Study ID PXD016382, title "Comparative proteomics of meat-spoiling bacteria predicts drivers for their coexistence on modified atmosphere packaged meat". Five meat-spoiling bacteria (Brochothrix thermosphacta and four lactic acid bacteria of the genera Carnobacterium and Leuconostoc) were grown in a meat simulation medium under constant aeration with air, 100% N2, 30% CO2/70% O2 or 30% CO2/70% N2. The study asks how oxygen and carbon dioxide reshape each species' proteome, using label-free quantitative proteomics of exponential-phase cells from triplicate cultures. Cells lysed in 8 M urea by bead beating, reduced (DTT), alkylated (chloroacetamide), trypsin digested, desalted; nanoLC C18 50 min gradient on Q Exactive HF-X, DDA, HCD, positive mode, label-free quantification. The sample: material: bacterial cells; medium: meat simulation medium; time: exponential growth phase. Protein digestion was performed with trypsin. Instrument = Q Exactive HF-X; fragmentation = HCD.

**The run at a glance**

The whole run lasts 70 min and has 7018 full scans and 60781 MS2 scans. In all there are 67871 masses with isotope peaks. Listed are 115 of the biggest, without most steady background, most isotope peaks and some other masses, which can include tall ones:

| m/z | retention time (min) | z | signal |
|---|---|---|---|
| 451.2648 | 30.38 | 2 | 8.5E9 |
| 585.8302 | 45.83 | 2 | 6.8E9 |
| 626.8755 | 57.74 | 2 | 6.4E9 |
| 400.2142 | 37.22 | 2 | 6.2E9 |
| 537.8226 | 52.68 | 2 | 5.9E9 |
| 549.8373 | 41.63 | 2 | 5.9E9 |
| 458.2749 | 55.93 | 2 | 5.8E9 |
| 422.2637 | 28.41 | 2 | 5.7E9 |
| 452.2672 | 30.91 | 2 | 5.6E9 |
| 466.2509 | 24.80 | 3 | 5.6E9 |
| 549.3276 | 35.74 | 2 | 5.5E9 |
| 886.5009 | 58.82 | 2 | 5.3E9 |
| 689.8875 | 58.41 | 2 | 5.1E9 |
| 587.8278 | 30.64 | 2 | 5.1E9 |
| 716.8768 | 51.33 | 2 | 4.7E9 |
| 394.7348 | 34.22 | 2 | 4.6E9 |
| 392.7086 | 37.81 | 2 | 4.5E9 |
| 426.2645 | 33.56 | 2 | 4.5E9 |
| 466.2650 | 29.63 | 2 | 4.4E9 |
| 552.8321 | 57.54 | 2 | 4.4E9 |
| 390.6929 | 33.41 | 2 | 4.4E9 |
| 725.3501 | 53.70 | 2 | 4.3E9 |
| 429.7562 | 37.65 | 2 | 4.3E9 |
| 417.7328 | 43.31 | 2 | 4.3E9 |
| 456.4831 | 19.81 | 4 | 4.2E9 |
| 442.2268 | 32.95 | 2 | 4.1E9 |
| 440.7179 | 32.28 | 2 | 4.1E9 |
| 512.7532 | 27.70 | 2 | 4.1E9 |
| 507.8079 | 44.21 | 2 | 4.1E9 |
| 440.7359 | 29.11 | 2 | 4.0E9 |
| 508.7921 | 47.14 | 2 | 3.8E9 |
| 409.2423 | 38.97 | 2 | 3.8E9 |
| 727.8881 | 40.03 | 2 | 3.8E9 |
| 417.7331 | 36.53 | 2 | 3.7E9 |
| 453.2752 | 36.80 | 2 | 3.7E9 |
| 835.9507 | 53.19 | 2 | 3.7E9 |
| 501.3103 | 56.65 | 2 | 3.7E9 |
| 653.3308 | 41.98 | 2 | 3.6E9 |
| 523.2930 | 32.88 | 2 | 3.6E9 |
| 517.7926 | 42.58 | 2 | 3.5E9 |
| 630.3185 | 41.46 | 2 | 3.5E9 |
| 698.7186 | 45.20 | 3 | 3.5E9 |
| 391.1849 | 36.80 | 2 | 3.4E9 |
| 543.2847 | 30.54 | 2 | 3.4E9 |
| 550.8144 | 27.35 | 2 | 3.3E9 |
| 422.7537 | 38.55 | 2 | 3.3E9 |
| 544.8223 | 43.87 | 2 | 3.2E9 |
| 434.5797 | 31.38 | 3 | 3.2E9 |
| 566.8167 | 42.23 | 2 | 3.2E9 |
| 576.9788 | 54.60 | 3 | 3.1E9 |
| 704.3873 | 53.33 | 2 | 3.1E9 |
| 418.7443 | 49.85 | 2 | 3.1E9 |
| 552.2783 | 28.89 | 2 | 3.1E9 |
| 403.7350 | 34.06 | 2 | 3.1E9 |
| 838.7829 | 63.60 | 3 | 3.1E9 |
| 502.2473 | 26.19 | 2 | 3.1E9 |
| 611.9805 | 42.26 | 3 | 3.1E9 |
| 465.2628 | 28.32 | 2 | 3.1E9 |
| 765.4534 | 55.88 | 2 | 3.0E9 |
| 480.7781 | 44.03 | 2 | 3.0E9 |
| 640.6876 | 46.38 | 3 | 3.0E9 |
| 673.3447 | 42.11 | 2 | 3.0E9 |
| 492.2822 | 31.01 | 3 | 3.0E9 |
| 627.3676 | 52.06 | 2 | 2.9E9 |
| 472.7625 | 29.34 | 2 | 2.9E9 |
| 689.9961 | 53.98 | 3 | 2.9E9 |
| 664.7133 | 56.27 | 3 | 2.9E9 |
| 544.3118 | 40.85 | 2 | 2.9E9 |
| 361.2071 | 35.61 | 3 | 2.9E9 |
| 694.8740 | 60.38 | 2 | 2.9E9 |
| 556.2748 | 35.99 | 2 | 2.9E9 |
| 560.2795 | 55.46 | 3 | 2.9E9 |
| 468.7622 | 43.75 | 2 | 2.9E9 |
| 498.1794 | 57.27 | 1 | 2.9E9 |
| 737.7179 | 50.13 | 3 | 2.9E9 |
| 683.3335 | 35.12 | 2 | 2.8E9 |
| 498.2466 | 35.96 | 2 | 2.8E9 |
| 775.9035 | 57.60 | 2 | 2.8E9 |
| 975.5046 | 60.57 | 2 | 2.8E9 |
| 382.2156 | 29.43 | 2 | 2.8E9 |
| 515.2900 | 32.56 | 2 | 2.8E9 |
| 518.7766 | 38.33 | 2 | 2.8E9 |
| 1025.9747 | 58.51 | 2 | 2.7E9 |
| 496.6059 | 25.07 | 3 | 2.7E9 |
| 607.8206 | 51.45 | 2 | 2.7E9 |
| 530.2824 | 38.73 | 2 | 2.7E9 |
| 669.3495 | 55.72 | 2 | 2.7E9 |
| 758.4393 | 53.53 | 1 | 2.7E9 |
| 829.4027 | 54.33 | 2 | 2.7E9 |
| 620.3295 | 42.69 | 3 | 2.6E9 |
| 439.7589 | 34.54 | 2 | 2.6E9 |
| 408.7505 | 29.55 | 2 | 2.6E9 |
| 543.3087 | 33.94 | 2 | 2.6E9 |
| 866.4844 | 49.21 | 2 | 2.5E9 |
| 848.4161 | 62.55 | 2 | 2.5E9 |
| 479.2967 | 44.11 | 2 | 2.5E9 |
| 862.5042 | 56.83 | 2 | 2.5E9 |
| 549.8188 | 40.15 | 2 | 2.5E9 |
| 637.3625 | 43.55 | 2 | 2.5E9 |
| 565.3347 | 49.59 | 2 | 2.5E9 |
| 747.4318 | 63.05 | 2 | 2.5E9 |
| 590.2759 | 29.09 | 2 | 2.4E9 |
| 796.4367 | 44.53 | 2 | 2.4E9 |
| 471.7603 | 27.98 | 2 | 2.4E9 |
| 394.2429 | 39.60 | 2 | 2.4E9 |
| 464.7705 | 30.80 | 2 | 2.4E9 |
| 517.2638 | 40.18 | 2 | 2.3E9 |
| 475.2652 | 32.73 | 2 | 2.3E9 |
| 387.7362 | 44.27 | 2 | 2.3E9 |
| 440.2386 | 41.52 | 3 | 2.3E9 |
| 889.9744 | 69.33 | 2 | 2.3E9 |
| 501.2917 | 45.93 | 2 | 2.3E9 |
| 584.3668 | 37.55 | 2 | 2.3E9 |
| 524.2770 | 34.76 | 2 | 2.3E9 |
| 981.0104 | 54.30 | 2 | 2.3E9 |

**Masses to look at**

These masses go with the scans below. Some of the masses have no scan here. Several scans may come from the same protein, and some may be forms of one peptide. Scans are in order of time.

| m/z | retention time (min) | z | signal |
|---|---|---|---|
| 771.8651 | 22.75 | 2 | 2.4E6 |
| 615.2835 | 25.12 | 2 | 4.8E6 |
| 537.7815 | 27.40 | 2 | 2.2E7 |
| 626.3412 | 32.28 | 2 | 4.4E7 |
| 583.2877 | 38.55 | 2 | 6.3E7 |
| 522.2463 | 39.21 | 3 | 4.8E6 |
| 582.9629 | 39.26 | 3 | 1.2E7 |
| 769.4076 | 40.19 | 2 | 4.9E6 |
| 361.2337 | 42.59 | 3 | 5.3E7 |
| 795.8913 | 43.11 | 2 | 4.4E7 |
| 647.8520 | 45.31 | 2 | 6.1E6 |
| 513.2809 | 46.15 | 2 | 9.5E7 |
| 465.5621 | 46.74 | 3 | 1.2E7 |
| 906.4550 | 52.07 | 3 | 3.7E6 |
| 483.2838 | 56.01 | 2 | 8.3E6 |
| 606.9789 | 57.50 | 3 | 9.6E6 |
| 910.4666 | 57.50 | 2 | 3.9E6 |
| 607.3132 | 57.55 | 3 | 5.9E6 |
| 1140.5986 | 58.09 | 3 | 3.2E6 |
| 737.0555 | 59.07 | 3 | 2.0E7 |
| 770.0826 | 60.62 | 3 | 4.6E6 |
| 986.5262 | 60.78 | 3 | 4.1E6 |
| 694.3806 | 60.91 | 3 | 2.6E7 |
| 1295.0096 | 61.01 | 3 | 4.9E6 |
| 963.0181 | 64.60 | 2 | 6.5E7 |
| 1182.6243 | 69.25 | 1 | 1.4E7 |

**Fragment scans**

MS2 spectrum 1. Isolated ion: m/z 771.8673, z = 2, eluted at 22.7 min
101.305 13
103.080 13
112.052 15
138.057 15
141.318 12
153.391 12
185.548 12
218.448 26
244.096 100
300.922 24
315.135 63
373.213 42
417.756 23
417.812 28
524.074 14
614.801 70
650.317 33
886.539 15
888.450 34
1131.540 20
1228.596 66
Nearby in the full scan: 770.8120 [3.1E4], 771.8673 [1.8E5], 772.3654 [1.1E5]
What it could be: {"NEAPDQSTAQQPEK": 0.90}
Peak annotations: [(244.096, "b(2)"), (315.135, "b(3)"), (373.213, "y(3)"), (614.801, "y(11)^2"), (650.317, "y(12)^2"), (888.450, "y(8)"), (1131.540, "y(10)"), (1228.596, "y(11)")]

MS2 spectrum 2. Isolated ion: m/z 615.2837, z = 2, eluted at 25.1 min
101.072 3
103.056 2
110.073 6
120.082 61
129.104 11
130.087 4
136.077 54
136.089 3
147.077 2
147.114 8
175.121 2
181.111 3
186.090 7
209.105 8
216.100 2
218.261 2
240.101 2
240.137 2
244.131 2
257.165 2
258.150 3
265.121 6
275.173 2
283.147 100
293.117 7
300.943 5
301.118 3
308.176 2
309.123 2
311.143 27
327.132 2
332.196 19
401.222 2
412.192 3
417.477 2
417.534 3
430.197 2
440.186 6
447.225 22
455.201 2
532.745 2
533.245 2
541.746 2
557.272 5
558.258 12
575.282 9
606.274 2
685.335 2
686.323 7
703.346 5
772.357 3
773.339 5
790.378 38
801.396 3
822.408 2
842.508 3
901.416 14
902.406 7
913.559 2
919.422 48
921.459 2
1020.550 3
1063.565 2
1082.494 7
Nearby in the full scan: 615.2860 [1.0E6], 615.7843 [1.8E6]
What it could be: {"FYESQQN[Deamidated]GQK": 0.99}
Peak annotations: [(101.072, "immonium Q"), (120.082, "immonium F"), (129.104, "y(1)-H2O"), (130.087, "y(1)-NH3"), (136.077, "immonium Y"), (147.114, "y(1)"), (186.090, "int(GQ)"), (216.100, "int(SQ)"), (257.165, "y(2)-H2O"), (258.150, "y(2)-NH3"), (265.121, "int(YE-CO)"), (275.173, "y(2)"), (283.147, "a(2)"), (293.117, "int(YE)"), (301.118, "int(QN[Deamidated]G)"), (311.143, "b(2)"), (332.196, "y(3)"), (412.192, "a(3)"), (430.197, "y(4)-NH3"), (440.186, "b(3)"), (447.225, "y(4)"), (532.745, "y(9)-H2O^2"), (533.245, "y(9)-H2O^2 iso1"), (541.746, "y(9)^2"), (558.258, "y(5)-NH3"), (575.282, "y(5)"), (606.274, "precursor-H2O^2"), (686.323, "y(6)-NH3"), (703.346, "y(6)"), (790.378, "y(7)"), (901.416, "y(8)-H2O"), (919.422, "y(8)"), (1082.494, "y(9)")]

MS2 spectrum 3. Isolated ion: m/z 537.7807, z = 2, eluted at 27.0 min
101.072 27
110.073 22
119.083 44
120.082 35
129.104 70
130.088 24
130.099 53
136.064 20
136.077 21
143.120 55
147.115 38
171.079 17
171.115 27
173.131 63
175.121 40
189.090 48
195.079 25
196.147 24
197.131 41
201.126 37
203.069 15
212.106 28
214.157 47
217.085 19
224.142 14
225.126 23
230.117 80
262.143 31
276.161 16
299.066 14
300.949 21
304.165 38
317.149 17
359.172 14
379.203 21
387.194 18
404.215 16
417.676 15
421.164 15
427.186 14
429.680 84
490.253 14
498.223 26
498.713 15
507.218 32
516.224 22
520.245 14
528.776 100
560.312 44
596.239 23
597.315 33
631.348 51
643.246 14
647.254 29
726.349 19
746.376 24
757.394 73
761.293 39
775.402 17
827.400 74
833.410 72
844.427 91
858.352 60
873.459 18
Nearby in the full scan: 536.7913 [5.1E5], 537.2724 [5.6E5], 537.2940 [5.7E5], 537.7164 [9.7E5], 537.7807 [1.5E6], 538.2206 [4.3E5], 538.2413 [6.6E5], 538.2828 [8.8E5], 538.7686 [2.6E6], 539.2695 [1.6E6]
What it could be: {"QLSDAGVQEK": 0.99}
Peak annotations: [(101.072, "a(1)"), (129.104, "y(1)-H2O"), (130.088, "y(1)-NH3"), (147.115, "y(1)"), (214.157, "a(2)"), (224.142, "b(2)-H2O"), (225.126, "b(2)-NH3"), (276.161, "y(2)"), (387.194, "y(3)-NH3"), (404.215, "y(3)"), (427.186, "b(4)-NH3"), (498.223, "b(5)-NH3"), (528.776, "precursor-H2O^2"), (560.312, "y(5)"), (631.348, "y(6)"), (746.376, "y(7)"), (833.410, "y(8)")]

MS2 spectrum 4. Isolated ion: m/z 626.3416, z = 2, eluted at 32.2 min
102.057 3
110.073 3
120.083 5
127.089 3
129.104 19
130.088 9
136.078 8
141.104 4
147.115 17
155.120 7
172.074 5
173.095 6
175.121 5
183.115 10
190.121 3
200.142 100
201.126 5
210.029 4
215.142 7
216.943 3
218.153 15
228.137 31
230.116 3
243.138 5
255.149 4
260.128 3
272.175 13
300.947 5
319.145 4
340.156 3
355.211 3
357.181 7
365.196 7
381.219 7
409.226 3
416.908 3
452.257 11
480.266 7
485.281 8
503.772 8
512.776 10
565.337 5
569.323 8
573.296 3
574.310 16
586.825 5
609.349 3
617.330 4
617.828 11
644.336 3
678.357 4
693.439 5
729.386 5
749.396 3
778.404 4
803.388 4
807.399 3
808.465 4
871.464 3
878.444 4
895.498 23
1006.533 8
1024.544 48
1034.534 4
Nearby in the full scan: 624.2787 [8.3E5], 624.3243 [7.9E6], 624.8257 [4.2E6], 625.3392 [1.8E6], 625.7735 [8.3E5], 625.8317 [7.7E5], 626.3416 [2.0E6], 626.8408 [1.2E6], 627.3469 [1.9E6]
What it could be: {"NIESDKIAYAK": 0.99}
Peak annotations: [(102.057, "immonium E"), (129.104, "y(1)-H2O"), (130.088, "y(1)-NH3"), (136.078, "immonium Y"), (147.115, "y(1)"), (200.142, "a(2)"), (201.126, "y(2)-NH3"), (215.142, "int(IE-CO)"), (218.153, "y(2)"), (228.137, "b(2)"), (243.138, "int(IE)"), (340.156, "b(3)-NH3"), (357.181, "b(3)"), (381.219, "y(3)"), (452.257, "y(4)"), (503.772, "y(9)-H2O^2"), (512.776, "y(9)^2"), (565.337, "y(5)"), (569.323, "y(10)^2"), (617.330, "precursor-H2O^2"), (617.828, "precursor-NH3^2"), (693.439, "y(6)"), (808.465, "y(7)"), (871.464, "b(8)"), (895.498, "y(8)"), (1006.533, "y(9)-H2O"), (1024.544, "y(9)"), (1034.534, "b(9)")]

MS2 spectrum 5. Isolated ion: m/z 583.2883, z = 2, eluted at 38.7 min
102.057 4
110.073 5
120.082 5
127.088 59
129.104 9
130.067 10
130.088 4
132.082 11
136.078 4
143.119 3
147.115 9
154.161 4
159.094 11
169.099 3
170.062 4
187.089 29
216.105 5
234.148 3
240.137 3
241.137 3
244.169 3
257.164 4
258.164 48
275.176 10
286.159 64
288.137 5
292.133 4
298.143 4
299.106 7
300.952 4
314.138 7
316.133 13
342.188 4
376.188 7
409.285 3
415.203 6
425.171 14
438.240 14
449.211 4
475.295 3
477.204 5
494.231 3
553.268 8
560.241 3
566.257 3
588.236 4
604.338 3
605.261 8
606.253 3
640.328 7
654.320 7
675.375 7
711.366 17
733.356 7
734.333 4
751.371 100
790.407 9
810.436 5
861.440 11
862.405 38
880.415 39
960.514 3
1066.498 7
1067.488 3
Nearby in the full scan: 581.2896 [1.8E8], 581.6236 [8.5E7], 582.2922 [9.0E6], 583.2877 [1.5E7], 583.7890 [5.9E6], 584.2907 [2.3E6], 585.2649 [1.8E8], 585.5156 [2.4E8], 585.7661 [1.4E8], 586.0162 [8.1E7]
What it could be: {"VWEPTDYQK": 0.99}
Peak annotations: [(102.057, "immonium E"), (129.104, "y(1)-H2O"), (130.088, "y(1)-NH3"), (136.078, "immonium Y"), (147.115, "y(1)"), (159.094, "immonium W"), (257.164, "y(2)-H2O"), (258.164, "a(2)"), (275.176, "y(2)"), (286.159, "b(2)"), (288.137, "int(WE-CO)"), (292.133, "int(YQ)"), (314.138, "int(PTD)"), (316.133, "int(WE)"), (376.188, "y(6)^2"), (415.203, "b(3)"), (438.240, "y(3)"), (477.204, "int(PTDY)"), (553.268, "y(4)"), (605.261, "int(PTDYQ)"), (654.320, "y(5)"), (733.356, "y(6)-H2O"), (751.371, "y(6)"), (862.405, "y(7)-H2O"), (880.415, "y(7)"), (1066.498, "y(8)")]

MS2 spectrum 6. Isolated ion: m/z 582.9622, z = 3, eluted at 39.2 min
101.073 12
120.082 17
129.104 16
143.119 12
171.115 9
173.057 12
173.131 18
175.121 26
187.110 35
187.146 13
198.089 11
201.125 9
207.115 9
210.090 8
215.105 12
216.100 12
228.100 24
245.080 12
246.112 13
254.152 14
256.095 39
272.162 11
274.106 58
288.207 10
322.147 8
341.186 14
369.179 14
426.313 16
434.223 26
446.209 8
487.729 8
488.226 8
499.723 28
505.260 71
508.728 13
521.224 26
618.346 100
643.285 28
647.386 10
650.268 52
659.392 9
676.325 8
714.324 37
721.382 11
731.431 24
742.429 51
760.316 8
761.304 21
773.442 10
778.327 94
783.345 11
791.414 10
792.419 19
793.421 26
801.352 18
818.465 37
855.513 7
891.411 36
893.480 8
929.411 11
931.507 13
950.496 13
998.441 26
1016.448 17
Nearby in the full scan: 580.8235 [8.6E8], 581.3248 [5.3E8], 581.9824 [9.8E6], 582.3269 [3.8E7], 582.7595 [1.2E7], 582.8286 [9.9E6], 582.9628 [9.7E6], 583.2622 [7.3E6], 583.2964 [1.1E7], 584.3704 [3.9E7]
What it could be: {"RNQEDASQSILAMQR": 0.99}
Peak annotations: [(101.073, "immonium Q"), (175.121, "y(1)"), (256.095, "int(DAS-H2O)"), (274.106, "int(DAS)"), (322.147, "b(5)^2"), (434.223, "y(3)"), (499.723, "b(9)-H2O^2"), (505.260, "y(4)"), (508.728, "b(9)^2"), (618.346, "y(5)"), (643.285, "b(5)"), (714.324, "b(6)"), (731.431, "y(6)"), (783.345, "b(7)-H2O"), (801.352, "b(7)"), (818.465, "y(7)"), (929.411, "b(8)"), (998.441, "b(9)-H2O"), (1016.448, "b(9)")]

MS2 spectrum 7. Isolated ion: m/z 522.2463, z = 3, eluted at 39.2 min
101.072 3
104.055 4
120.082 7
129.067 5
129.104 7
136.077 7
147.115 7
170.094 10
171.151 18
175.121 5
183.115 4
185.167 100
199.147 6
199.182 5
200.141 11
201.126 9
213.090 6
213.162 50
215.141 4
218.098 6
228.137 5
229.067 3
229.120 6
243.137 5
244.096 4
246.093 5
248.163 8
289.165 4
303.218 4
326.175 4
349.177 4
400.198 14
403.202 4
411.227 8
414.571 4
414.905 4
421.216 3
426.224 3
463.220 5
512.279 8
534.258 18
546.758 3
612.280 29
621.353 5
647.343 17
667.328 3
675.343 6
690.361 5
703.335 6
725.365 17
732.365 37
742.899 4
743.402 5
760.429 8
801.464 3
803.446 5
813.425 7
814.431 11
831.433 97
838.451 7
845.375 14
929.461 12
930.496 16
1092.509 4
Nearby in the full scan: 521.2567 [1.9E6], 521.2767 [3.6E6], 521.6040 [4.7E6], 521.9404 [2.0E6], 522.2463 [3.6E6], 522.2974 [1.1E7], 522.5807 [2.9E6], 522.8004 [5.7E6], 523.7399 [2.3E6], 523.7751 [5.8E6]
What it could be: {"NMNINFQNYHNR": 0.90}
Peak annotations: [(101.072, "immonium Q"), (104.055, "immonium M"), (120.082, "immonium F"), (136.077, "immonium Y"), (175.121, "y(1)"), (218.098, "a(2)"), (229.067, "b(2)-NH3"), (246.093, "b(2)"), (289.165, "y(2)"), (426.224, "y(3)"), (546.758, "y(8)^2"), (703.335, "y(5)"), (845.375, "b(7)-NH3"), (1092.509, "y(8)")]

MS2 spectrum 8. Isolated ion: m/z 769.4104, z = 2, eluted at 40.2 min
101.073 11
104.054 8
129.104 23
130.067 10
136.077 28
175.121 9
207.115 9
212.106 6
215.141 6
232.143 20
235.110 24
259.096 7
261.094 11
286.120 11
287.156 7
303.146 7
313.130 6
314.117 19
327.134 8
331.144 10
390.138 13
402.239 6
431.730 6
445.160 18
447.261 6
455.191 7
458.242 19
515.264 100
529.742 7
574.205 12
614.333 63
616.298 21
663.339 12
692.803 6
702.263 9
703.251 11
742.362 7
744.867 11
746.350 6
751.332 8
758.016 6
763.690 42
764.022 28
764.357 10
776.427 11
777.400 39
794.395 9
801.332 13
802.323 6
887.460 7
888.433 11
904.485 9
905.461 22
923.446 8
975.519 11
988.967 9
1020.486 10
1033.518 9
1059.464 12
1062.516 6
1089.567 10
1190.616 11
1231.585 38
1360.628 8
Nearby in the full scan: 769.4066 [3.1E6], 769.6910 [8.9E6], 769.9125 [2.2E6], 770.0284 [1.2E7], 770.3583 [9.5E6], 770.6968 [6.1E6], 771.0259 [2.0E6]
What it could be: {"YALTNAQLTDAQTK": 0.99}
Peak annotations: [(101.073, "immonium Q"), (129.104, "y(1)-H2O"), (136.077, "immonium Y"), (207.115, "a(2)"), (235.110, "b(2)"), (447.261, "y(4)"), (663.339, "y(6)"), (776.427, "y(7)"), (887.460, "y(8)-NH3"), (904.485, "y(8)"), (975.519, "y(9)"), (1089.567, "y(10)"), (1190.616, "y(11)")]
Apparently also in the isolation window: QWM[Oxidation]EEVKEPNDQYVGPEGR, 3+, precursor 769.69. Ions: y(1) 175.121, y(2) 232.143, y(4) 458.242, y(5) 515.264, y(6) 614.333, y(7) 777.400, y(8) 905.461, y(9) 1020.486, y(11) 1231.585, y(12) 1360.628

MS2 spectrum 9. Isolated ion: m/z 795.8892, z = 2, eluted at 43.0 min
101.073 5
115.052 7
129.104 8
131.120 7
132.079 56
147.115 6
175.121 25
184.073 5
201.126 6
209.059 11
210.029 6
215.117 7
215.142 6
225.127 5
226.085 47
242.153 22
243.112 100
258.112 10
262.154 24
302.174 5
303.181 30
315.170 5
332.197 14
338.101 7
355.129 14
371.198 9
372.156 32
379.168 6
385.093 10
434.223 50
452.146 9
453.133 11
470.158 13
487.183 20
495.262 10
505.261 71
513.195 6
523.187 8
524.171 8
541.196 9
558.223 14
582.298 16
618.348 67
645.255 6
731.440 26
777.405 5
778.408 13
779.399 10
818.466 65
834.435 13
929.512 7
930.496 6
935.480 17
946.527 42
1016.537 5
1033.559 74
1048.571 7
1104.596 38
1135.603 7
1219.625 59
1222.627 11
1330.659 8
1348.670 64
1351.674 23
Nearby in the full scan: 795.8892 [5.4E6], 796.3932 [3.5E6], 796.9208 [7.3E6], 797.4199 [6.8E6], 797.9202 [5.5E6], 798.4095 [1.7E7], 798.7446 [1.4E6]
Against scan 6, the neutral mass is about 156.10 Da lighter. Shared peaks include scan 6's y(1), y(3), y(4), y(5) and y(7). Shifted by that mass: scan 6's b(5) to 487.183 (b(4) here), b(6) to 558.223 (b(5) here), b(7) to 645.255 (b(6) here).
What it could be: {"NQEDASQSILAMQR": 0.99}
Peak annotations: [(101.073, "immonium Q"), (175.121, "y(1)"), (201.126, "int(SI)"), (215.117, "a(2)"), (226.085, "b(2)-NH3"), (243.112, "b(2)"), (258.112, "int(QE)"), (303.181, "y(2)"), (355.129, "b(3)-NH3"), (372.156, "b(3)"), (434.223, "y(3)"), (470.158, "b(4)-NH3"), (487.183, "b(4)"), (505.261, "y(4)"), (541.196, "b(5)-NH3"), (558.223, "b(5)"), (618.348, "y(5)"), (645.255, "b(6)"), (818.466, "y(7)"), (946.527, "y(8)"), (1016.537, "y(9)-NH3"), (1033.559, "y(9)"), (1104.596, "y(10)"), (1219.625, "y(11)"), (1330.659, "y(12)-H2O"), (1348.670, "y(12)")]

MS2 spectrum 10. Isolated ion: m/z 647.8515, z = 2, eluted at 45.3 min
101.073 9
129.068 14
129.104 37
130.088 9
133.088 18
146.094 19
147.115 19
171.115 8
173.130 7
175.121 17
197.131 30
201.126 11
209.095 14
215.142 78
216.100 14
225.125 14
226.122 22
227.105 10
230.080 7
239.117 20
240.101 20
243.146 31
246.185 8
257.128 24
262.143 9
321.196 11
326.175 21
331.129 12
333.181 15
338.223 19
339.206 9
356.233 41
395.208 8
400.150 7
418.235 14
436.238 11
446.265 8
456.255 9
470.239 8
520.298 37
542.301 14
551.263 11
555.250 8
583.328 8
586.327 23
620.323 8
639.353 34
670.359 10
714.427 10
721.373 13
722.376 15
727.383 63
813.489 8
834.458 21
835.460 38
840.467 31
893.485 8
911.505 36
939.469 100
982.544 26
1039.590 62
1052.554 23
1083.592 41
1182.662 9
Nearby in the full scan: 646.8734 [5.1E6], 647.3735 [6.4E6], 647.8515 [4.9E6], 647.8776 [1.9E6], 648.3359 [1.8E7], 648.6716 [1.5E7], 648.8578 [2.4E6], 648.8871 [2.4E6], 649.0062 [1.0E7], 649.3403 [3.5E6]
What it could be: {"NKLPEFYLDR": 0.90}
Peak annotations: [(175.121, "y(1)"), (226.122, "b(2)-NH3"), (243.146, "b(2)"), (338.223, "b(3)-H2O"), (339.206, "b(3)-NH3"), (356.233, "b(3)"), (470.239, "y(7)^2"), (939.469, "y(7)"), (1052.554, "y(8)")]
Apparently also in the isolation window: ELTNDSTVTAAIGSHIADK, 3+, precursor 648.34. Ions: y(1) 147.115, y(2) 262.143, y(3) 333.181, y(4) 446.265, y(5) 583.328, y(6) 670.359, y(7) 727.383, y(8) 840.467, y(9) 911.505, y(10) 982.544, y(11) 1083.592, y(12) 1182.662

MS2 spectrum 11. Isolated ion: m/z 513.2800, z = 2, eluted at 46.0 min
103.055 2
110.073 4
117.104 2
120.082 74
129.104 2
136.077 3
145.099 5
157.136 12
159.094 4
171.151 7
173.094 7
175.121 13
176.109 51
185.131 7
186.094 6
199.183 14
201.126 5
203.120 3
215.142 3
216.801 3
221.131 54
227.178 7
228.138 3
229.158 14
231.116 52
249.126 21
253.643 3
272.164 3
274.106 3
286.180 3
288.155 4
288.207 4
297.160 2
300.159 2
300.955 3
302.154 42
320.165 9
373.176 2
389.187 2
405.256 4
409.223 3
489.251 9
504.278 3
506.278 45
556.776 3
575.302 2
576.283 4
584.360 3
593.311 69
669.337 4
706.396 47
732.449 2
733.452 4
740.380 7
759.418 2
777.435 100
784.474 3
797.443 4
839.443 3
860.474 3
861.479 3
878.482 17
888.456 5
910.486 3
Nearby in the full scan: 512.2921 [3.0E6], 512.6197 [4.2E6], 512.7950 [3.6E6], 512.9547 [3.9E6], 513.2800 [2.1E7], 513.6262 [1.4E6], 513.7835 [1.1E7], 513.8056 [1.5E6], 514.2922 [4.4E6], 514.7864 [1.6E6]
What it could be: {"FTALSPSFR": 0.99}
Peak annotations: [(120.082, "immonium F"), (145.099, "int(TA-CO)"), (157.136, "int(AL-CO)"), (173.094, "int(TA)"), (175.121, "y(1)"), (185.131, "int(AL)"), (201.126, "int(LS)"), (221.131, "a(2)"), (231.116, "b(2)-H2O"), (249.126, "b(2)"), (253.643, "y(4)^2"), (272.164, "int(ALS)"), (286.180, "int(TAL)"), (288.155, "y(5)-H2O^2"), (297.160, "y(5)^2"), (302.154, "b(3)-H2O"), (320.165, "b(3)"), (409.223, "y(3)"), (489.251, "y(4)-NH3"), (504.278, "precursor-H2O^2"), (506.278, "y(4)"), (575.302, "y(5)-H2O"), (576.283, "y(5)-NH3"), (593.311, "y(5)"), (706.396, "y(6)"), (759.418, "y(7)-H2O"), (777.435, "y(7)"), (860.474, "y(8)-H2O"), (861.479, "y(8)-H2O iso1"), (878.482, "y(8)")]
Apparently also in the isolation window: IIVVSDAVAHDELR, 3+, precursor 512.96. Ions: b(2) 227.178, y(2) 288.207, y(5) 669.337, y(6) 740.380, y(7) 839.443, y(8) 910.486

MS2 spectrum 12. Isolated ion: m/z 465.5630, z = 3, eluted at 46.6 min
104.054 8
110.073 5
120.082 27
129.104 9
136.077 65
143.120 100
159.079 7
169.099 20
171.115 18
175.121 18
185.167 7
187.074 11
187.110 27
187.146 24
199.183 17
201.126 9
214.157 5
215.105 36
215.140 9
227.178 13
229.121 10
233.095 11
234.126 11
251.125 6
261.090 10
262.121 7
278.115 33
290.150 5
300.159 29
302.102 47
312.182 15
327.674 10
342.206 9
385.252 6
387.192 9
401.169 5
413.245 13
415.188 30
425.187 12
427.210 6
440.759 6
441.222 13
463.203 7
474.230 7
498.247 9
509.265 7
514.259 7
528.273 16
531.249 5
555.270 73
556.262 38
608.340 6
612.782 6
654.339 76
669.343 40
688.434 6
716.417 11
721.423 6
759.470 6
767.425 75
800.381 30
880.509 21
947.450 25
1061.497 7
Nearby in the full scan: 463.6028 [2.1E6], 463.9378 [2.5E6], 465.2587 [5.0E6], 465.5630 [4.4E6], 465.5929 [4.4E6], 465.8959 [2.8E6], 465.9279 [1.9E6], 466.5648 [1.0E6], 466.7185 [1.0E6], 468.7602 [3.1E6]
What it could be: {"AVYNFMLDEHR": 0.99}
Peak annotations: [(104.054, "immonium M"), (110.073, "immonium H"), (120.082, "immonium F"), (136.077, "immonium Y"), (143.120, "a(2)"), (171.115, "b(2)"), (175.121, "y(1)"), (312.182, "y(2)"), (425.187, "int(YNF)"), (441.222, "y(3)"), (474.230, "y(7)^2"), (531.249, "y(8)^2"), (612.782, "y(9)^2"), (669.343, "y(5)"), (800.381, "y(6)"), (947.450, "y(7)"), (1061.497, "y(8)")]

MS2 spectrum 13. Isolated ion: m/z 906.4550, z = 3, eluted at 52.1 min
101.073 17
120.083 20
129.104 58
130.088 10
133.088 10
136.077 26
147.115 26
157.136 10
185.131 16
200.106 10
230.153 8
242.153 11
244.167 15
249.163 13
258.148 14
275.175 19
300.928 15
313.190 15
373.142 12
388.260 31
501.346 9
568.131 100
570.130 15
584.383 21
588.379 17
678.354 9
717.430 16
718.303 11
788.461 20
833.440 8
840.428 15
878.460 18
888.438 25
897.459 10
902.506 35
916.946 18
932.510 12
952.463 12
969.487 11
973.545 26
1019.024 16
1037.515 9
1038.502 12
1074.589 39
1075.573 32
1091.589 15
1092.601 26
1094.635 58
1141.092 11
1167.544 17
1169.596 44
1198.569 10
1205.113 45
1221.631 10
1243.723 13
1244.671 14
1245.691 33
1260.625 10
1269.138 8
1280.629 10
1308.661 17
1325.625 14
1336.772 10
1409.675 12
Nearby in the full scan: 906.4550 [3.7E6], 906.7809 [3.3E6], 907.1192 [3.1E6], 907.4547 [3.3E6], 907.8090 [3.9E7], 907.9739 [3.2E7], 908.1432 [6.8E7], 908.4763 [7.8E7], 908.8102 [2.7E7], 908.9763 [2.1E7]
What it could be: {"FTKPDQSYAELESM[Oxidation]TANAESILQK": 0.90}
Peak annotations: [(101.073, "immonium Q"), (120.083, "immonium F"), (129.104, "y(1)-H2O"), (130.088, "y(1)-NH3"), (136.077, "immonium Y"), (147.115, "y(1)"), (258.148, "y(2)-NH3"), (275.175, "y(2)"), (388.260, "y(3)"), (501.346, "y(4)"), (588.379, "y(5)"), (788.461, "y(7)"), (840.428, "y(15)^2"), (902.506, "y(8)"), (973.545, "y(9)"), (1038.502, "b(9)"), (1074.589, "y(10)"), (1167.544, "b(10)"), (1221.631, "y(11)"), (1244.671, "y(12)-CH4SO"), (1280.629, "b(11)"), (1308.661, "y(12)"), (1409.675, "b(12)")]

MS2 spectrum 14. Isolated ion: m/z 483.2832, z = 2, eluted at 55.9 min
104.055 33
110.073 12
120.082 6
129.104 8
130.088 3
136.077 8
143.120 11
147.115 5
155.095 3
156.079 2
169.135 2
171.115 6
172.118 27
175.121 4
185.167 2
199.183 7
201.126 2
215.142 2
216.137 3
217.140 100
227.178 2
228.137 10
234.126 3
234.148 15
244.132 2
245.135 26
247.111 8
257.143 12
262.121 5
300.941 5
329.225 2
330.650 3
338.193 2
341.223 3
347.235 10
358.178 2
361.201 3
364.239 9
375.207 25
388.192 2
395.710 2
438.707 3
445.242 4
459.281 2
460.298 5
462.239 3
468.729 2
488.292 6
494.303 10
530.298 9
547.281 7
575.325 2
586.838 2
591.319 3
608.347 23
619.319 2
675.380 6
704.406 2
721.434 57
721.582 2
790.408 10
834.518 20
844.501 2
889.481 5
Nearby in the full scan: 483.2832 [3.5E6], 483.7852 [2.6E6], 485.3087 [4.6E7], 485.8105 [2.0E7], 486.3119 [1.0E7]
What it could be: unidentified

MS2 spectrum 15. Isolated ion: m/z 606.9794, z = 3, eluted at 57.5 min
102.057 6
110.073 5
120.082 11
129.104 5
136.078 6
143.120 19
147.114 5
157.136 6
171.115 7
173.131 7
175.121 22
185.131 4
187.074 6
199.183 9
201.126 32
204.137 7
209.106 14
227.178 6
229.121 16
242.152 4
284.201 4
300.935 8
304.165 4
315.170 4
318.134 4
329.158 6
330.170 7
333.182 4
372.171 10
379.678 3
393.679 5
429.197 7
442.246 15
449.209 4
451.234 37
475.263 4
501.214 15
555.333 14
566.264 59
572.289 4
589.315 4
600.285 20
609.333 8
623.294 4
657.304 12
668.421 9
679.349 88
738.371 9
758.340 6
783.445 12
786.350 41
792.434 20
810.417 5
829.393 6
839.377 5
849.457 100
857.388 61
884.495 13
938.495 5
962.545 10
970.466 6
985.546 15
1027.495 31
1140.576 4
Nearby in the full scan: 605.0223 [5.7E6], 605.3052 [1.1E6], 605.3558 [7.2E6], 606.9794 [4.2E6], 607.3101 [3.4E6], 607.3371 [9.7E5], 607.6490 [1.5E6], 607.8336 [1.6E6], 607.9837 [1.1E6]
What it could be: {"AHYEVGEALGILDFER": 0.99}
Peak annotations: [(102.057, "immonium E"), (110.073, "immonium H"), (120.082, "immonium F"), (136.078, "immonium Y"), (143.120, "int(LG-CO)"), (157.136, "int(AL-CO)"), (171.115, "int(LG)"), (175.121, "y(1)"), (185.131, "int(AL)"), (187.074, "int(GE)"), (199.183, "int(IL-CO)"), (201.126, "int(EV-CO)"), (209.106, "b(2)"), (227.178, "int(IL)"), (229.121, "int(EV)"), (242.152, "int(ALG)"), (284.201, "int(LGI)"), (304.165, "y(2)"), (329.158, "b(6)^2"), (372.171, "b(3)"), (393.679, "b(7)^2"), (429.197, "b(8)^2"), (449.209, "int(YEVG)"), (451.234, "y(3)"), (501.214, "b(4)"), (566.264, "y(4)"), (572.289, "a(5)"), (600.285, "b(5)"), (657.304, "b(6)"), (679.349, "y(5)"), (786.350, "b(7)"), (792.434, "y(6)"), (829.393, "a(8)"), (839.377, "b(8)-H2O"), (849.457, "y(7)"), (857.388, "b(8)"), (962.545, "y(8)"), (970.466, "b(9)"), (1027.495, "b(10)"), (1140.576, "b(11)")]

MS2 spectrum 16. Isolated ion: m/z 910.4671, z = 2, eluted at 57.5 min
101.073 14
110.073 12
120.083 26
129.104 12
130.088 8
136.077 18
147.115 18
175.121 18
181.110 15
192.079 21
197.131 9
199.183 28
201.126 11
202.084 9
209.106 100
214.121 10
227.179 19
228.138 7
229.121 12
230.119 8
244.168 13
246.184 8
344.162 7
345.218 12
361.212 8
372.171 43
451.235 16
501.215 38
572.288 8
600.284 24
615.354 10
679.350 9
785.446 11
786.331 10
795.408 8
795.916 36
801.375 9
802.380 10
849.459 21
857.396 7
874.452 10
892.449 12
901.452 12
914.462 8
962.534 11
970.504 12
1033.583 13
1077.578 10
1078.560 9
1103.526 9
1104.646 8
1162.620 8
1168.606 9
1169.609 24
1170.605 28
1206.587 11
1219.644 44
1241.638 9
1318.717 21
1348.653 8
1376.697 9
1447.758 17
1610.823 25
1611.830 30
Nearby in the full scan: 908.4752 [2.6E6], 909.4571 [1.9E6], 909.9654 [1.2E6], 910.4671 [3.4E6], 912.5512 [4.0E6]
What it could be: {"AHYEVGEALGILDFER via the M+1 peak": 0.99}
Peak annotations: [(110.073, "immonium H"), (120.083, "immonium F"), (136.077, "immonium Y"), (175.121, "y(1)"), (181.110, "a(2)"), (199.183, "int(IL-CO)"), (201.126, "int(EV-CO)"), (209.106, "b(2)"), (227.179, "int(IL)"), (229.121, "int(EV)"), (372.171, "b(3)"), (451.235, "y(3)"), (501.215, "b(4)"), (572.288, "a(5)"), (600.284, "b(5)"), (679.350, "y(5)"), (849.459, "y(7)"), (857.396, "b(8)"), (874.452, "y(15)^2"), (901.452, "precursor-NH3^2"), (962.534, "y(8)"), (1033.583, "y(9)"), (1162.620, "y(10)"), (1219.644, "y(11)"), (1318.717, "y(12)"), (1447.758, "y(13)"), (1610.823, "y(14)"), (1611.830, "y(14) iso1")]

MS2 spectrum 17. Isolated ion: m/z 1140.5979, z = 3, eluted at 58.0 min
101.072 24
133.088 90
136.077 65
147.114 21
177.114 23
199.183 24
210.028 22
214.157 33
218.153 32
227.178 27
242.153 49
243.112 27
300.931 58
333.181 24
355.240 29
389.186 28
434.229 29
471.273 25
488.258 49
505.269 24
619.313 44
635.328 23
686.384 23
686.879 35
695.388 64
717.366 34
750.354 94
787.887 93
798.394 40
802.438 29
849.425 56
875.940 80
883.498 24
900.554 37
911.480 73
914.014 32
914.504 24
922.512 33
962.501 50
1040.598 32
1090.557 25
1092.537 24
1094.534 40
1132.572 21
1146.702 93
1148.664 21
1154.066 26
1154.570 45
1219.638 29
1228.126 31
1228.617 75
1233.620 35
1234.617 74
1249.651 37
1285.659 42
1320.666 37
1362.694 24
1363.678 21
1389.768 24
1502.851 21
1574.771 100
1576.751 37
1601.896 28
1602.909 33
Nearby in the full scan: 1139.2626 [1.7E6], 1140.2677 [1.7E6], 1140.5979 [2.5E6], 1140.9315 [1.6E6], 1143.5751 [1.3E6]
What it could be: {"QLLEIFRPTQYIVNQPDGSQQLVMNATDAK via the M+2 peak": 0.50, "QLLEIFRPTQYIVN[Deamidated]QPDGSQQLVMNATDAK via the M+1 peak": 0.35, "QLLEIFRPTQYIVNQ[Deamidated]PDGSQQLVMNATDAK via the M+1 peak": 0.10}
The 1 Da shift has two readings: isotope or deamidation.
Peak annotations, taking the likeliest candidate: [(101.072, "a(1)"), (136.077, "immonium Y"), (147.114, "y(1)"), (199.183, "int(LL-CO)"), (214.157, "a(2)"), (218.153, "y(2)"), (227.178, "int(LL)"), (242.153, "b(2)"), (243.112, "int(NQ)"), (333.181, "y(3)"), (355.240, "b(3)"), (434.229, "y(4)"), (505.269, "y(5)"), (619.313, "y(6)"), (686.384, "b(11)-H2O^2"), (686.879, "b(11)-NH3^2"), (695.388, "b(11)^2"), (750.354, "y(7)"), (787.887, "y(15)^2"), (849.425, "y(8)"), (914.014, "b(15)-NH3^2"), (922.512, "b(15)^2"), (962.501, "y(9)"), (1090.557, "y(10)"), (1219.638, "b(21)-H2O^2"), (1362.694, "y(13)"), (1389.768, "b(11)"), (1502.851, "b(12)"), (1574.771, "y(15)")]

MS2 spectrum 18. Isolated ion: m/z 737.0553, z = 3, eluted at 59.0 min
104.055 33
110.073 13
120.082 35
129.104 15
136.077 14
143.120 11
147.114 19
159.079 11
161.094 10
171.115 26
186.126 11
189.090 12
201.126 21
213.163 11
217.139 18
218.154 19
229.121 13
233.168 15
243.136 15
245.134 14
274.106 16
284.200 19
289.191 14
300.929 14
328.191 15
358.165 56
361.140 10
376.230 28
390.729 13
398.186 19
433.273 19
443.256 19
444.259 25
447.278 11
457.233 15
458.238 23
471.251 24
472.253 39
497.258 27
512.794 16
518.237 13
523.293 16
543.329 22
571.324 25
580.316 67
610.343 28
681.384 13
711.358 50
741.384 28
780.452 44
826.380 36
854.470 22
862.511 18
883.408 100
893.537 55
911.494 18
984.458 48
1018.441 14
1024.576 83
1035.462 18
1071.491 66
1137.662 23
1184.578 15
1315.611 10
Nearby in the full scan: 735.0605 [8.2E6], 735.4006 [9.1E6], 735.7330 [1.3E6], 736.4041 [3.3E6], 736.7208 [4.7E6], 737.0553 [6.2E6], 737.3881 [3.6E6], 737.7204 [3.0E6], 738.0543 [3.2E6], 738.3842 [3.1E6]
What it could be: {"LGLPYHVIMLSTGDMGFSAAK via the M+1 peak": 0.99}
Peak annotations: [(104.055, "immonium M"), (110.073, "immonium H"), (120.082, "immonium F"), (129.104, "y(1)-H2O"), (136.077, "immonium Y"), (143.120, "a(2)"), (147.114, "y(1)"), (159.079, "int(TG)"), (161.094, "int(ST-CO)"), (171.115, "b(2)"), (189.090, "int(ST)"), (201.126, "y(2)-NH3"), (213.163, "int(VI)"), (217.139, "int(IM-CO)"), (218.154, "y(2)"), (245.134, "int(IM)"), (274.106, "int(TGD)"), (284.200, "b(3)"), (289.191, "y(3)"), (361.140, "int(STGD)"), (390.729, "b(7)^2"), (398.186, "int(PYH)"), (497.258, "int(PYHV)"), (512.794, "b(9)^2"), (523.293, "y(5)"), (580.316, "y(6)"), (610.343, "int(PYHVI)"), (681.384, "b(6)"), (711.358, "y(7)"), (741.384, "int(PYHVIM)"), (780.452, "b(7)"), (826.380, "y(8)"), (883.408, "y(9)"), (893.537, "b(8)"), (984.458, "y(10)"), (1024.576, "b(9)"), (1071.491, "y(11)"), (1137.662, "b(10)"), (1184.578, "y(12)"), (1315.611, "y(13)")]

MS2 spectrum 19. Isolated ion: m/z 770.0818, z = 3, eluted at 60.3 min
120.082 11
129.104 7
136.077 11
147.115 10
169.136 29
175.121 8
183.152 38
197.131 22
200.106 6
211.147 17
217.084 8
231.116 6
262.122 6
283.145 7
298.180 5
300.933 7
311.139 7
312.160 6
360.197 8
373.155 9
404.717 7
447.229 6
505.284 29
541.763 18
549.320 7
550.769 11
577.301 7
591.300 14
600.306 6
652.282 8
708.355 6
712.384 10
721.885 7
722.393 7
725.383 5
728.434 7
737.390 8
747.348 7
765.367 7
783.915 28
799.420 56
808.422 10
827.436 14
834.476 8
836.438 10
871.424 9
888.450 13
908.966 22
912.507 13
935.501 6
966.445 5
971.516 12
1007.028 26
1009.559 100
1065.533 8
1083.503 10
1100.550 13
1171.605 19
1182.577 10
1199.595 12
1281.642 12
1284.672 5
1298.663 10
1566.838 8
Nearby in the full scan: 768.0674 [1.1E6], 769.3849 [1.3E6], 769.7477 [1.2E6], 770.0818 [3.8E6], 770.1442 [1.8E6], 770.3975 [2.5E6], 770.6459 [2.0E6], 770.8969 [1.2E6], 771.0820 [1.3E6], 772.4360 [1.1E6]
What it could be: {"QAQIFHYPDVVPISYFNIR via the M+1 peak": 0.99}
Peak annotations: [(120.082, "immonium F"), (136.077, "immonium Y"), (169.136, "int(VP-CO)"), (175.121, "y(1)"), (183.152, "int(PI-CO)"), (197.131, "int(VP)"), (200.106, "b(2)"), (211.147, "int(PI)"), (262.122, "int(FN)"), (298.180, "int(PIS)"), (311.139, "b(3)-NH3"), (312.160, "int(PDV)"), (505.284, "y(8)^2"), (541.763, "b(9)-H2O^2"), (549.320, "y(4)"), (550.769, "b(9)^2"), (591.300, "b(10)-H2O^2"), (600.306, "b(10)^2"), (708.355, "b(6)-NH3"), (712.384, "y(5)"), (725.383, "b(6)"), (799.420, "y(6)"), (871.424, "b(7)-NH3"), (888.450, "b(7)"), (912.507, "y(7)"), (1009.559, "y(8)"), (1083.503, "b(9)-NH3"), (1171.605, "a(10)"), (1182.577, "b(10)-NH3"), (1199.595, "b(10)"), (1281.642, "b(11)-NH3"), (1298.663, "b(11)")]

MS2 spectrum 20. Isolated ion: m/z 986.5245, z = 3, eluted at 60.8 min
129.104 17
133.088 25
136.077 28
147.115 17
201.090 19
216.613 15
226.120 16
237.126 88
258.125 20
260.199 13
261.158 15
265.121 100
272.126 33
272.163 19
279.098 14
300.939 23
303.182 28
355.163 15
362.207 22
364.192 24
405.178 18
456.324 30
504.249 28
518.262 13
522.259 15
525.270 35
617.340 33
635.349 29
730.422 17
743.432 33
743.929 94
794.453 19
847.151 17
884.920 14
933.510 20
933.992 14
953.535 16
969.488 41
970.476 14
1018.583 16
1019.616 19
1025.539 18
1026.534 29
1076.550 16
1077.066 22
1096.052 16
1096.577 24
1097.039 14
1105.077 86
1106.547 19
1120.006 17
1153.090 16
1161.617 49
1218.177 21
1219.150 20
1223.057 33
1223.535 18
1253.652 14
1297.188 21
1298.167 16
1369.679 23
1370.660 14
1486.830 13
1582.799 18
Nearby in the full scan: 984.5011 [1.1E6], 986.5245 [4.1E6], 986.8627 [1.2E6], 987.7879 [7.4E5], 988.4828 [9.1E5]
What it could be: {"TYVSALLGTINQLNVTQDGDKTVYTNK via the M+1 peak": 0.99}
Peak annotations: [(129.104, "y(1)-H2O"), (136.077, "immonium Y"), (147.115, "y(1)"), (237.126, "a(2)"), (261.158, "y(2)"), (265.121, "b(2)"), (272.163, "int(SAL)"), (362.207, "y(3)"), (364.192, "b(3)"), (504.249, "b(5)-H2O"), (522.259, "b(5)"), (525.270, "y(4)"), (617.340, "b(6)-H2O"), (635.349, "b(6)"), (730.422, "b(7)-H2O"), (969.488, "y(17)^2"), (1025.539, "y(9)"), (1026.534, "y(9) iso1"), (1076.550, "y(19)^2"), (1096.052, "y(20)-H2O^2"), (1096.577, "y(20)-NH3^2"), (1105.077, "y(20)^2"), (1153.090, "y(21)-NH3^2"), (1161.617, "y(21)^2"), (1218.177, "y(22)^2"), (1253.652, "y(23)^2"), (1297.188, "y(24)^2"), (1298.167, "b(24)^2"), (1369.679, "y(12)"), (1582.799, "y(14)")]

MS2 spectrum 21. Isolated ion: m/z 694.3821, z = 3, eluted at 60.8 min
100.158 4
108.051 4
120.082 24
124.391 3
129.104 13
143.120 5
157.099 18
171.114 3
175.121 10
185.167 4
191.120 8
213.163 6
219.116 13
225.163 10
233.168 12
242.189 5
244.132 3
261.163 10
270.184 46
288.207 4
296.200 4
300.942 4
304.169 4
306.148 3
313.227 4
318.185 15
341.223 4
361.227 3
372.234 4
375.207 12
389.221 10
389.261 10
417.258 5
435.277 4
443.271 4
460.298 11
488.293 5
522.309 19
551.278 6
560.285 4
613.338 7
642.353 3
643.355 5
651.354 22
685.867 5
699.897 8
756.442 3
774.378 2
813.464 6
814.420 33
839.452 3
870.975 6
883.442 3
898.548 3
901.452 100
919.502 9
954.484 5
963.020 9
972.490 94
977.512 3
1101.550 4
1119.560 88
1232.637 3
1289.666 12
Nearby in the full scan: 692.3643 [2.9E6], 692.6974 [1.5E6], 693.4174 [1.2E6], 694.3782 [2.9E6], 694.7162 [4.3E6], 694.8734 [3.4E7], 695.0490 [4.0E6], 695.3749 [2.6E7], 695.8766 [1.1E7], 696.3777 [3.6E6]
What it could be: {"GVSPDNLIELLNLDQERR": 0.90}
Peak annotations: [(129.104, "a(2)"), (157.099, "b(2)"), (175.121, "y(1)"), (244.132, "b(3)"), (613.338, "y(15)^3"), (642.353, "y(16)^3"), (643.355, "y(10)^2"), (699.897, "y(11)^2"), (756.442, "y(12)^2"), (813.464, "y(13)^2"), (870.975, "y(14)^2"), (919.502, "y(15)^2"), (963.020, "y(16)^2")]
Apparently also in the isolation window: VGIFASYESFLR, 2+, precursor 694.87. Ions: b(3) 270.184, y(2) 288.207, y(3) 435.277, b(5) 488.293, y(4) 522.309, y(5) 651.354, y(6) 814.420, y(7) 901.452, y(8) 972.490, y(9) 1119.560, y(11) 1289.666

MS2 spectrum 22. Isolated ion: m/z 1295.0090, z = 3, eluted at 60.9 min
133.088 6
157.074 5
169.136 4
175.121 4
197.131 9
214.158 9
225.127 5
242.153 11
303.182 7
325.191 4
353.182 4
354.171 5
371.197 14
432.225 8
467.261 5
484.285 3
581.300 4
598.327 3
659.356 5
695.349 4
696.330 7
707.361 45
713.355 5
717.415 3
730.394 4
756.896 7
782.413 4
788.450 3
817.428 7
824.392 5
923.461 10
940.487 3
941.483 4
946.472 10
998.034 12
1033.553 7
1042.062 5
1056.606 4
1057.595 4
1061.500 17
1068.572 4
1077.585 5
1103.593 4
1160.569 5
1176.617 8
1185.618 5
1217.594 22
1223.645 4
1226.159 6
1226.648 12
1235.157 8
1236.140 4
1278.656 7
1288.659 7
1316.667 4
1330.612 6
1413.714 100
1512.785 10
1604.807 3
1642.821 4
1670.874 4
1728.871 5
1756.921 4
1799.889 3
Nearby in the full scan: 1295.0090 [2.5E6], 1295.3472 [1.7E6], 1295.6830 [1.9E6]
What it could be: {"QLELNDQVQNLAAHLPNLAASEVPVGVDESANIEQR via the M+1 peak": 0.99}
Peak annotations: [(169.136, "int(VP-CO)"), (175.121, "y(1)"), (197.131, "int(VP)"), (214.158, "a(2)"), (225.127, "b(2)-NH3"), (242.153, "b(2)"), (303.182, "y(2)"), (325.191, "int(LPN)"), (354.171, "b(3)-NH3"), (371.197, "b(3)"), (432.225, "y(3)"), (467.261, "b(4)-NH3"), (484.285, "b(4)"), (581.300, "b(5)-NH3"), (598.327, "b(5)"), (659.356, "y(5)"), (695.349, "b(6)-H2O"), (696.330, "b(6)-NH3"), (707.361, "y(13)^2"), (713.355, "b(6)"), (730.394, "y(6)"), (756.896, "y(14)^2"), (817.428, "y(7)"), (824.392, "b(7)-NH3"), (923.461, "b(8)-NH3"), (940.487, "b(8)"), (941.483, "b(17)-NH3^2"), (946.472, "y(8)"), (998.034, "b(18)-NH3^2"), (1033.553, "b(19)-NH3^2"), (1042.062, "b(19)^2"), (1061.500, "y(9)"), (1068.572, "b(20)-H2O^2"), (1077.585, "b(20)^2"), (1160.569, "y(10)"), (1176.617, "b(22)-H2O^2"), (1185.618, "b(22)^2"), (1217.594, "y(11)"), (1226.159, "b(23)-H2O^2"), (1226.648, "b(23)-NH3^2"), (1235.157, "b(23)^2"), (1278.656, "b(11)-NH3"), (1316.667, "y(12)"), (1413.714, "y(13)"), (1512.785, "y(14)"), (1670.874, "b(15)-NH3"), (1728.871, "y(16)"), (1799.889, "y(17)")]

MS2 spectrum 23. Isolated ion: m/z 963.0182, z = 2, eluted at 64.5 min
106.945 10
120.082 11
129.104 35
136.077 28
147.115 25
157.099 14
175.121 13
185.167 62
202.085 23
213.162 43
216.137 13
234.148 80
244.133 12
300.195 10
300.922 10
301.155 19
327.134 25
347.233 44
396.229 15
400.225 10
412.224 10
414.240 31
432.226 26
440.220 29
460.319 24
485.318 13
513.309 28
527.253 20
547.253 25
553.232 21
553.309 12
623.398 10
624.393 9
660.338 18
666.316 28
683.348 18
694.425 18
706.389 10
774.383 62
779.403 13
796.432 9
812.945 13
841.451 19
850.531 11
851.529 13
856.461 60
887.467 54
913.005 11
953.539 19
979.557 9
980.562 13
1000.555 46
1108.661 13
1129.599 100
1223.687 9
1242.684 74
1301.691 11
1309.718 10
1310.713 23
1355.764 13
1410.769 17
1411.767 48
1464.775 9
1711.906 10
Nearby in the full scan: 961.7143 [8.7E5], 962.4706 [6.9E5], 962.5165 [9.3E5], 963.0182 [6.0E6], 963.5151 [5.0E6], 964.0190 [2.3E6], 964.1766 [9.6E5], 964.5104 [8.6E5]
Compared with scan 21, this peptide measures about 156.10 Da lighter. Shared peaks include that scan's b(2), b(3) and y(1). Shifted by that mass, divided by the ion's charge: scan 21's y(15)^2 to 841.451 (y(14)^2 here).
What it could be: {"GVSPDNLIELLNLDQER": 0.99}
Peak annotations: [(129.104, "a(2)"), (157.099, "b(2)"), (175.121, "y(1)"), (216.137, "a(3)"), (244.133, "b(3)"), (327.134, "int(PDN)"), (432.226, "y(3)"), (440.220, "int(PDNL)"), (547.253, "y(4)"), (553.232, "b(6)-NH3"), (660.338, "y(5)"), (666.316, "b(7)-NH3"), (683.348, "b(7)"), (774.383, "y(6)"), (779.403, "b(8)-NH3"), (796.432, "b(8)"), (841.451, "y(14)^2"), (887.467, "y(7)"), (1000.555, "y(8)"), (1129.599, "y(9)"), (1242.684, "y(10)"), (1355.764, "y(11)")]

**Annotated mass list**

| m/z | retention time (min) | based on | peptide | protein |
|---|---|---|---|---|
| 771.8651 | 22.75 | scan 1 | NEAPDQSTAQQPEK | Regulatory protein YycH domain-containing protein (A0AB35G1E6) |
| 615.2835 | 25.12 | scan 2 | FYESQQN[Deamidated]GQK | Regulatory protein YycH domain-containing protein (A0AB35G1E6) |
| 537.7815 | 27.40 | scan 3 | QLSDAGVQEK | Regulatory protein YycH domain-containing protein (A0AB35G1E6) |
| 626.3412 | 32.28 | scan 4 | NIESDKIAYAK | serS |
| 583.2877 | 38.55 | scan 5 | VWEPTDYQK | serS |
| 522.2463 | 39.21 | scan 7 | NMNINFQNYHNR | Regulatory protein YycH domain-containing protein (A0AB35G1E6) |
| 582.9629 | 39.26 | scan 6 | RNQEDASQSILAMQR | serS |
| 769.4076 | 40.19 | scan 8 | YALTNAQLTDAQTK | Regulatory protein YycH domain-containing protein (A0AB35G1E6) |
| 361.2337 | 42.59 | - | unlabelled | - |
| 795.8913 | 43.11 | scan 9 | NQEDASQSILAMQR | serS |
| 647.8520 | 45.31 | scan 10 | NKLPEFYLDR | Regulatory protein YycH domain-containing protein (A0AB35G1E6) |
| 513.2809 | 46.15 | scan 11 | FTALSPSFR | serS |
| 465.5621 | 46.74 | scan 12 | AVYNFMLDEHR | serS |
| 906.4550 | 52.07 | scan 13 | FTKPDQSYAELESM[Oxidation]TANAESILQK | serS |
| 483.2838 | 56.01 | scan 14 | unlabelled | - |
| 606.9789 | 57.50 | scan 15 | AHYEVGEALGILDFER | serS |
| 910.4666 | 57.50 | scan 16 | AHYEVGEALGILDFER via the M+1 peak | serS |
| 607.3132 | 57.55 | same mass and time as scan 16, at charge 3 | AHYEVGEALGILDFER via the M+1 peak | serS |
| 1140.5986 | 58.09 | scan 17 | QLLEIFRPTQYIVNQPDGSQQLVMNATDAK via the M+2 peak (uncertain) | Regulatory protein YycH domain-containing protein (A0AB35G1E6) |
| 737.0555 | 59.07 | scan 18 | LGLPYHVIMLSTGDMGFSAAK via the M+1 peak | serS |
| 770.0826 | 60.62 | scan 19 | QAQIFHYPDVVPISYFNIR via the M+1 peak | Regulatory protein YycH domain-containing protein (A0AB35G1E6) |
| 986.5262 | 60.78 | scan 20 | TYVSALLGTINQLNVTQDGDKTVYTNK via the M+1 peak | Regulatory protein YycH domain-containing protein (A0AB35G1E6) |
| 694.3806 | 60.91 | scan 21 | GVSPDNLIELLNLDQERR | serS |
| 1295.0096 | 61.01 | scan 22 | QLELNDQVQNLAAHLPNLAASEVPVGVDESANIEQR via the M+1 peak | serS |
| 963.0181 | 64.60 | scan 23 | GVSPDNLIELLNLDQER | serS |
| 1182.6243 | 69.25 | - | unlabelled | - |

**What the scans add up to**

- Scans 1, 2, 3, 7, 8, 10, 17, 19 and 20: 9 peptides of Regulatory protein YycH domain-containing protein (KII88_08465, A0AB35G1E6). These scans cover residues 38-81, 87-100, 115-133, 192-203, 228-254, 278-287, 307-316 and 378-387 of its 432 residues.
- Scans 4, 5, 6, 9, 11, 12, 13, 15, 16, 18, 21, 22 and 23: 12 peptides of Serine--tRNA ligase (serS, A0AB35FZY3). These scans cover residues 22-39, 53-78, 90-134, 148-163, 185-195, 262-270 and 297-341 of its 436 residues.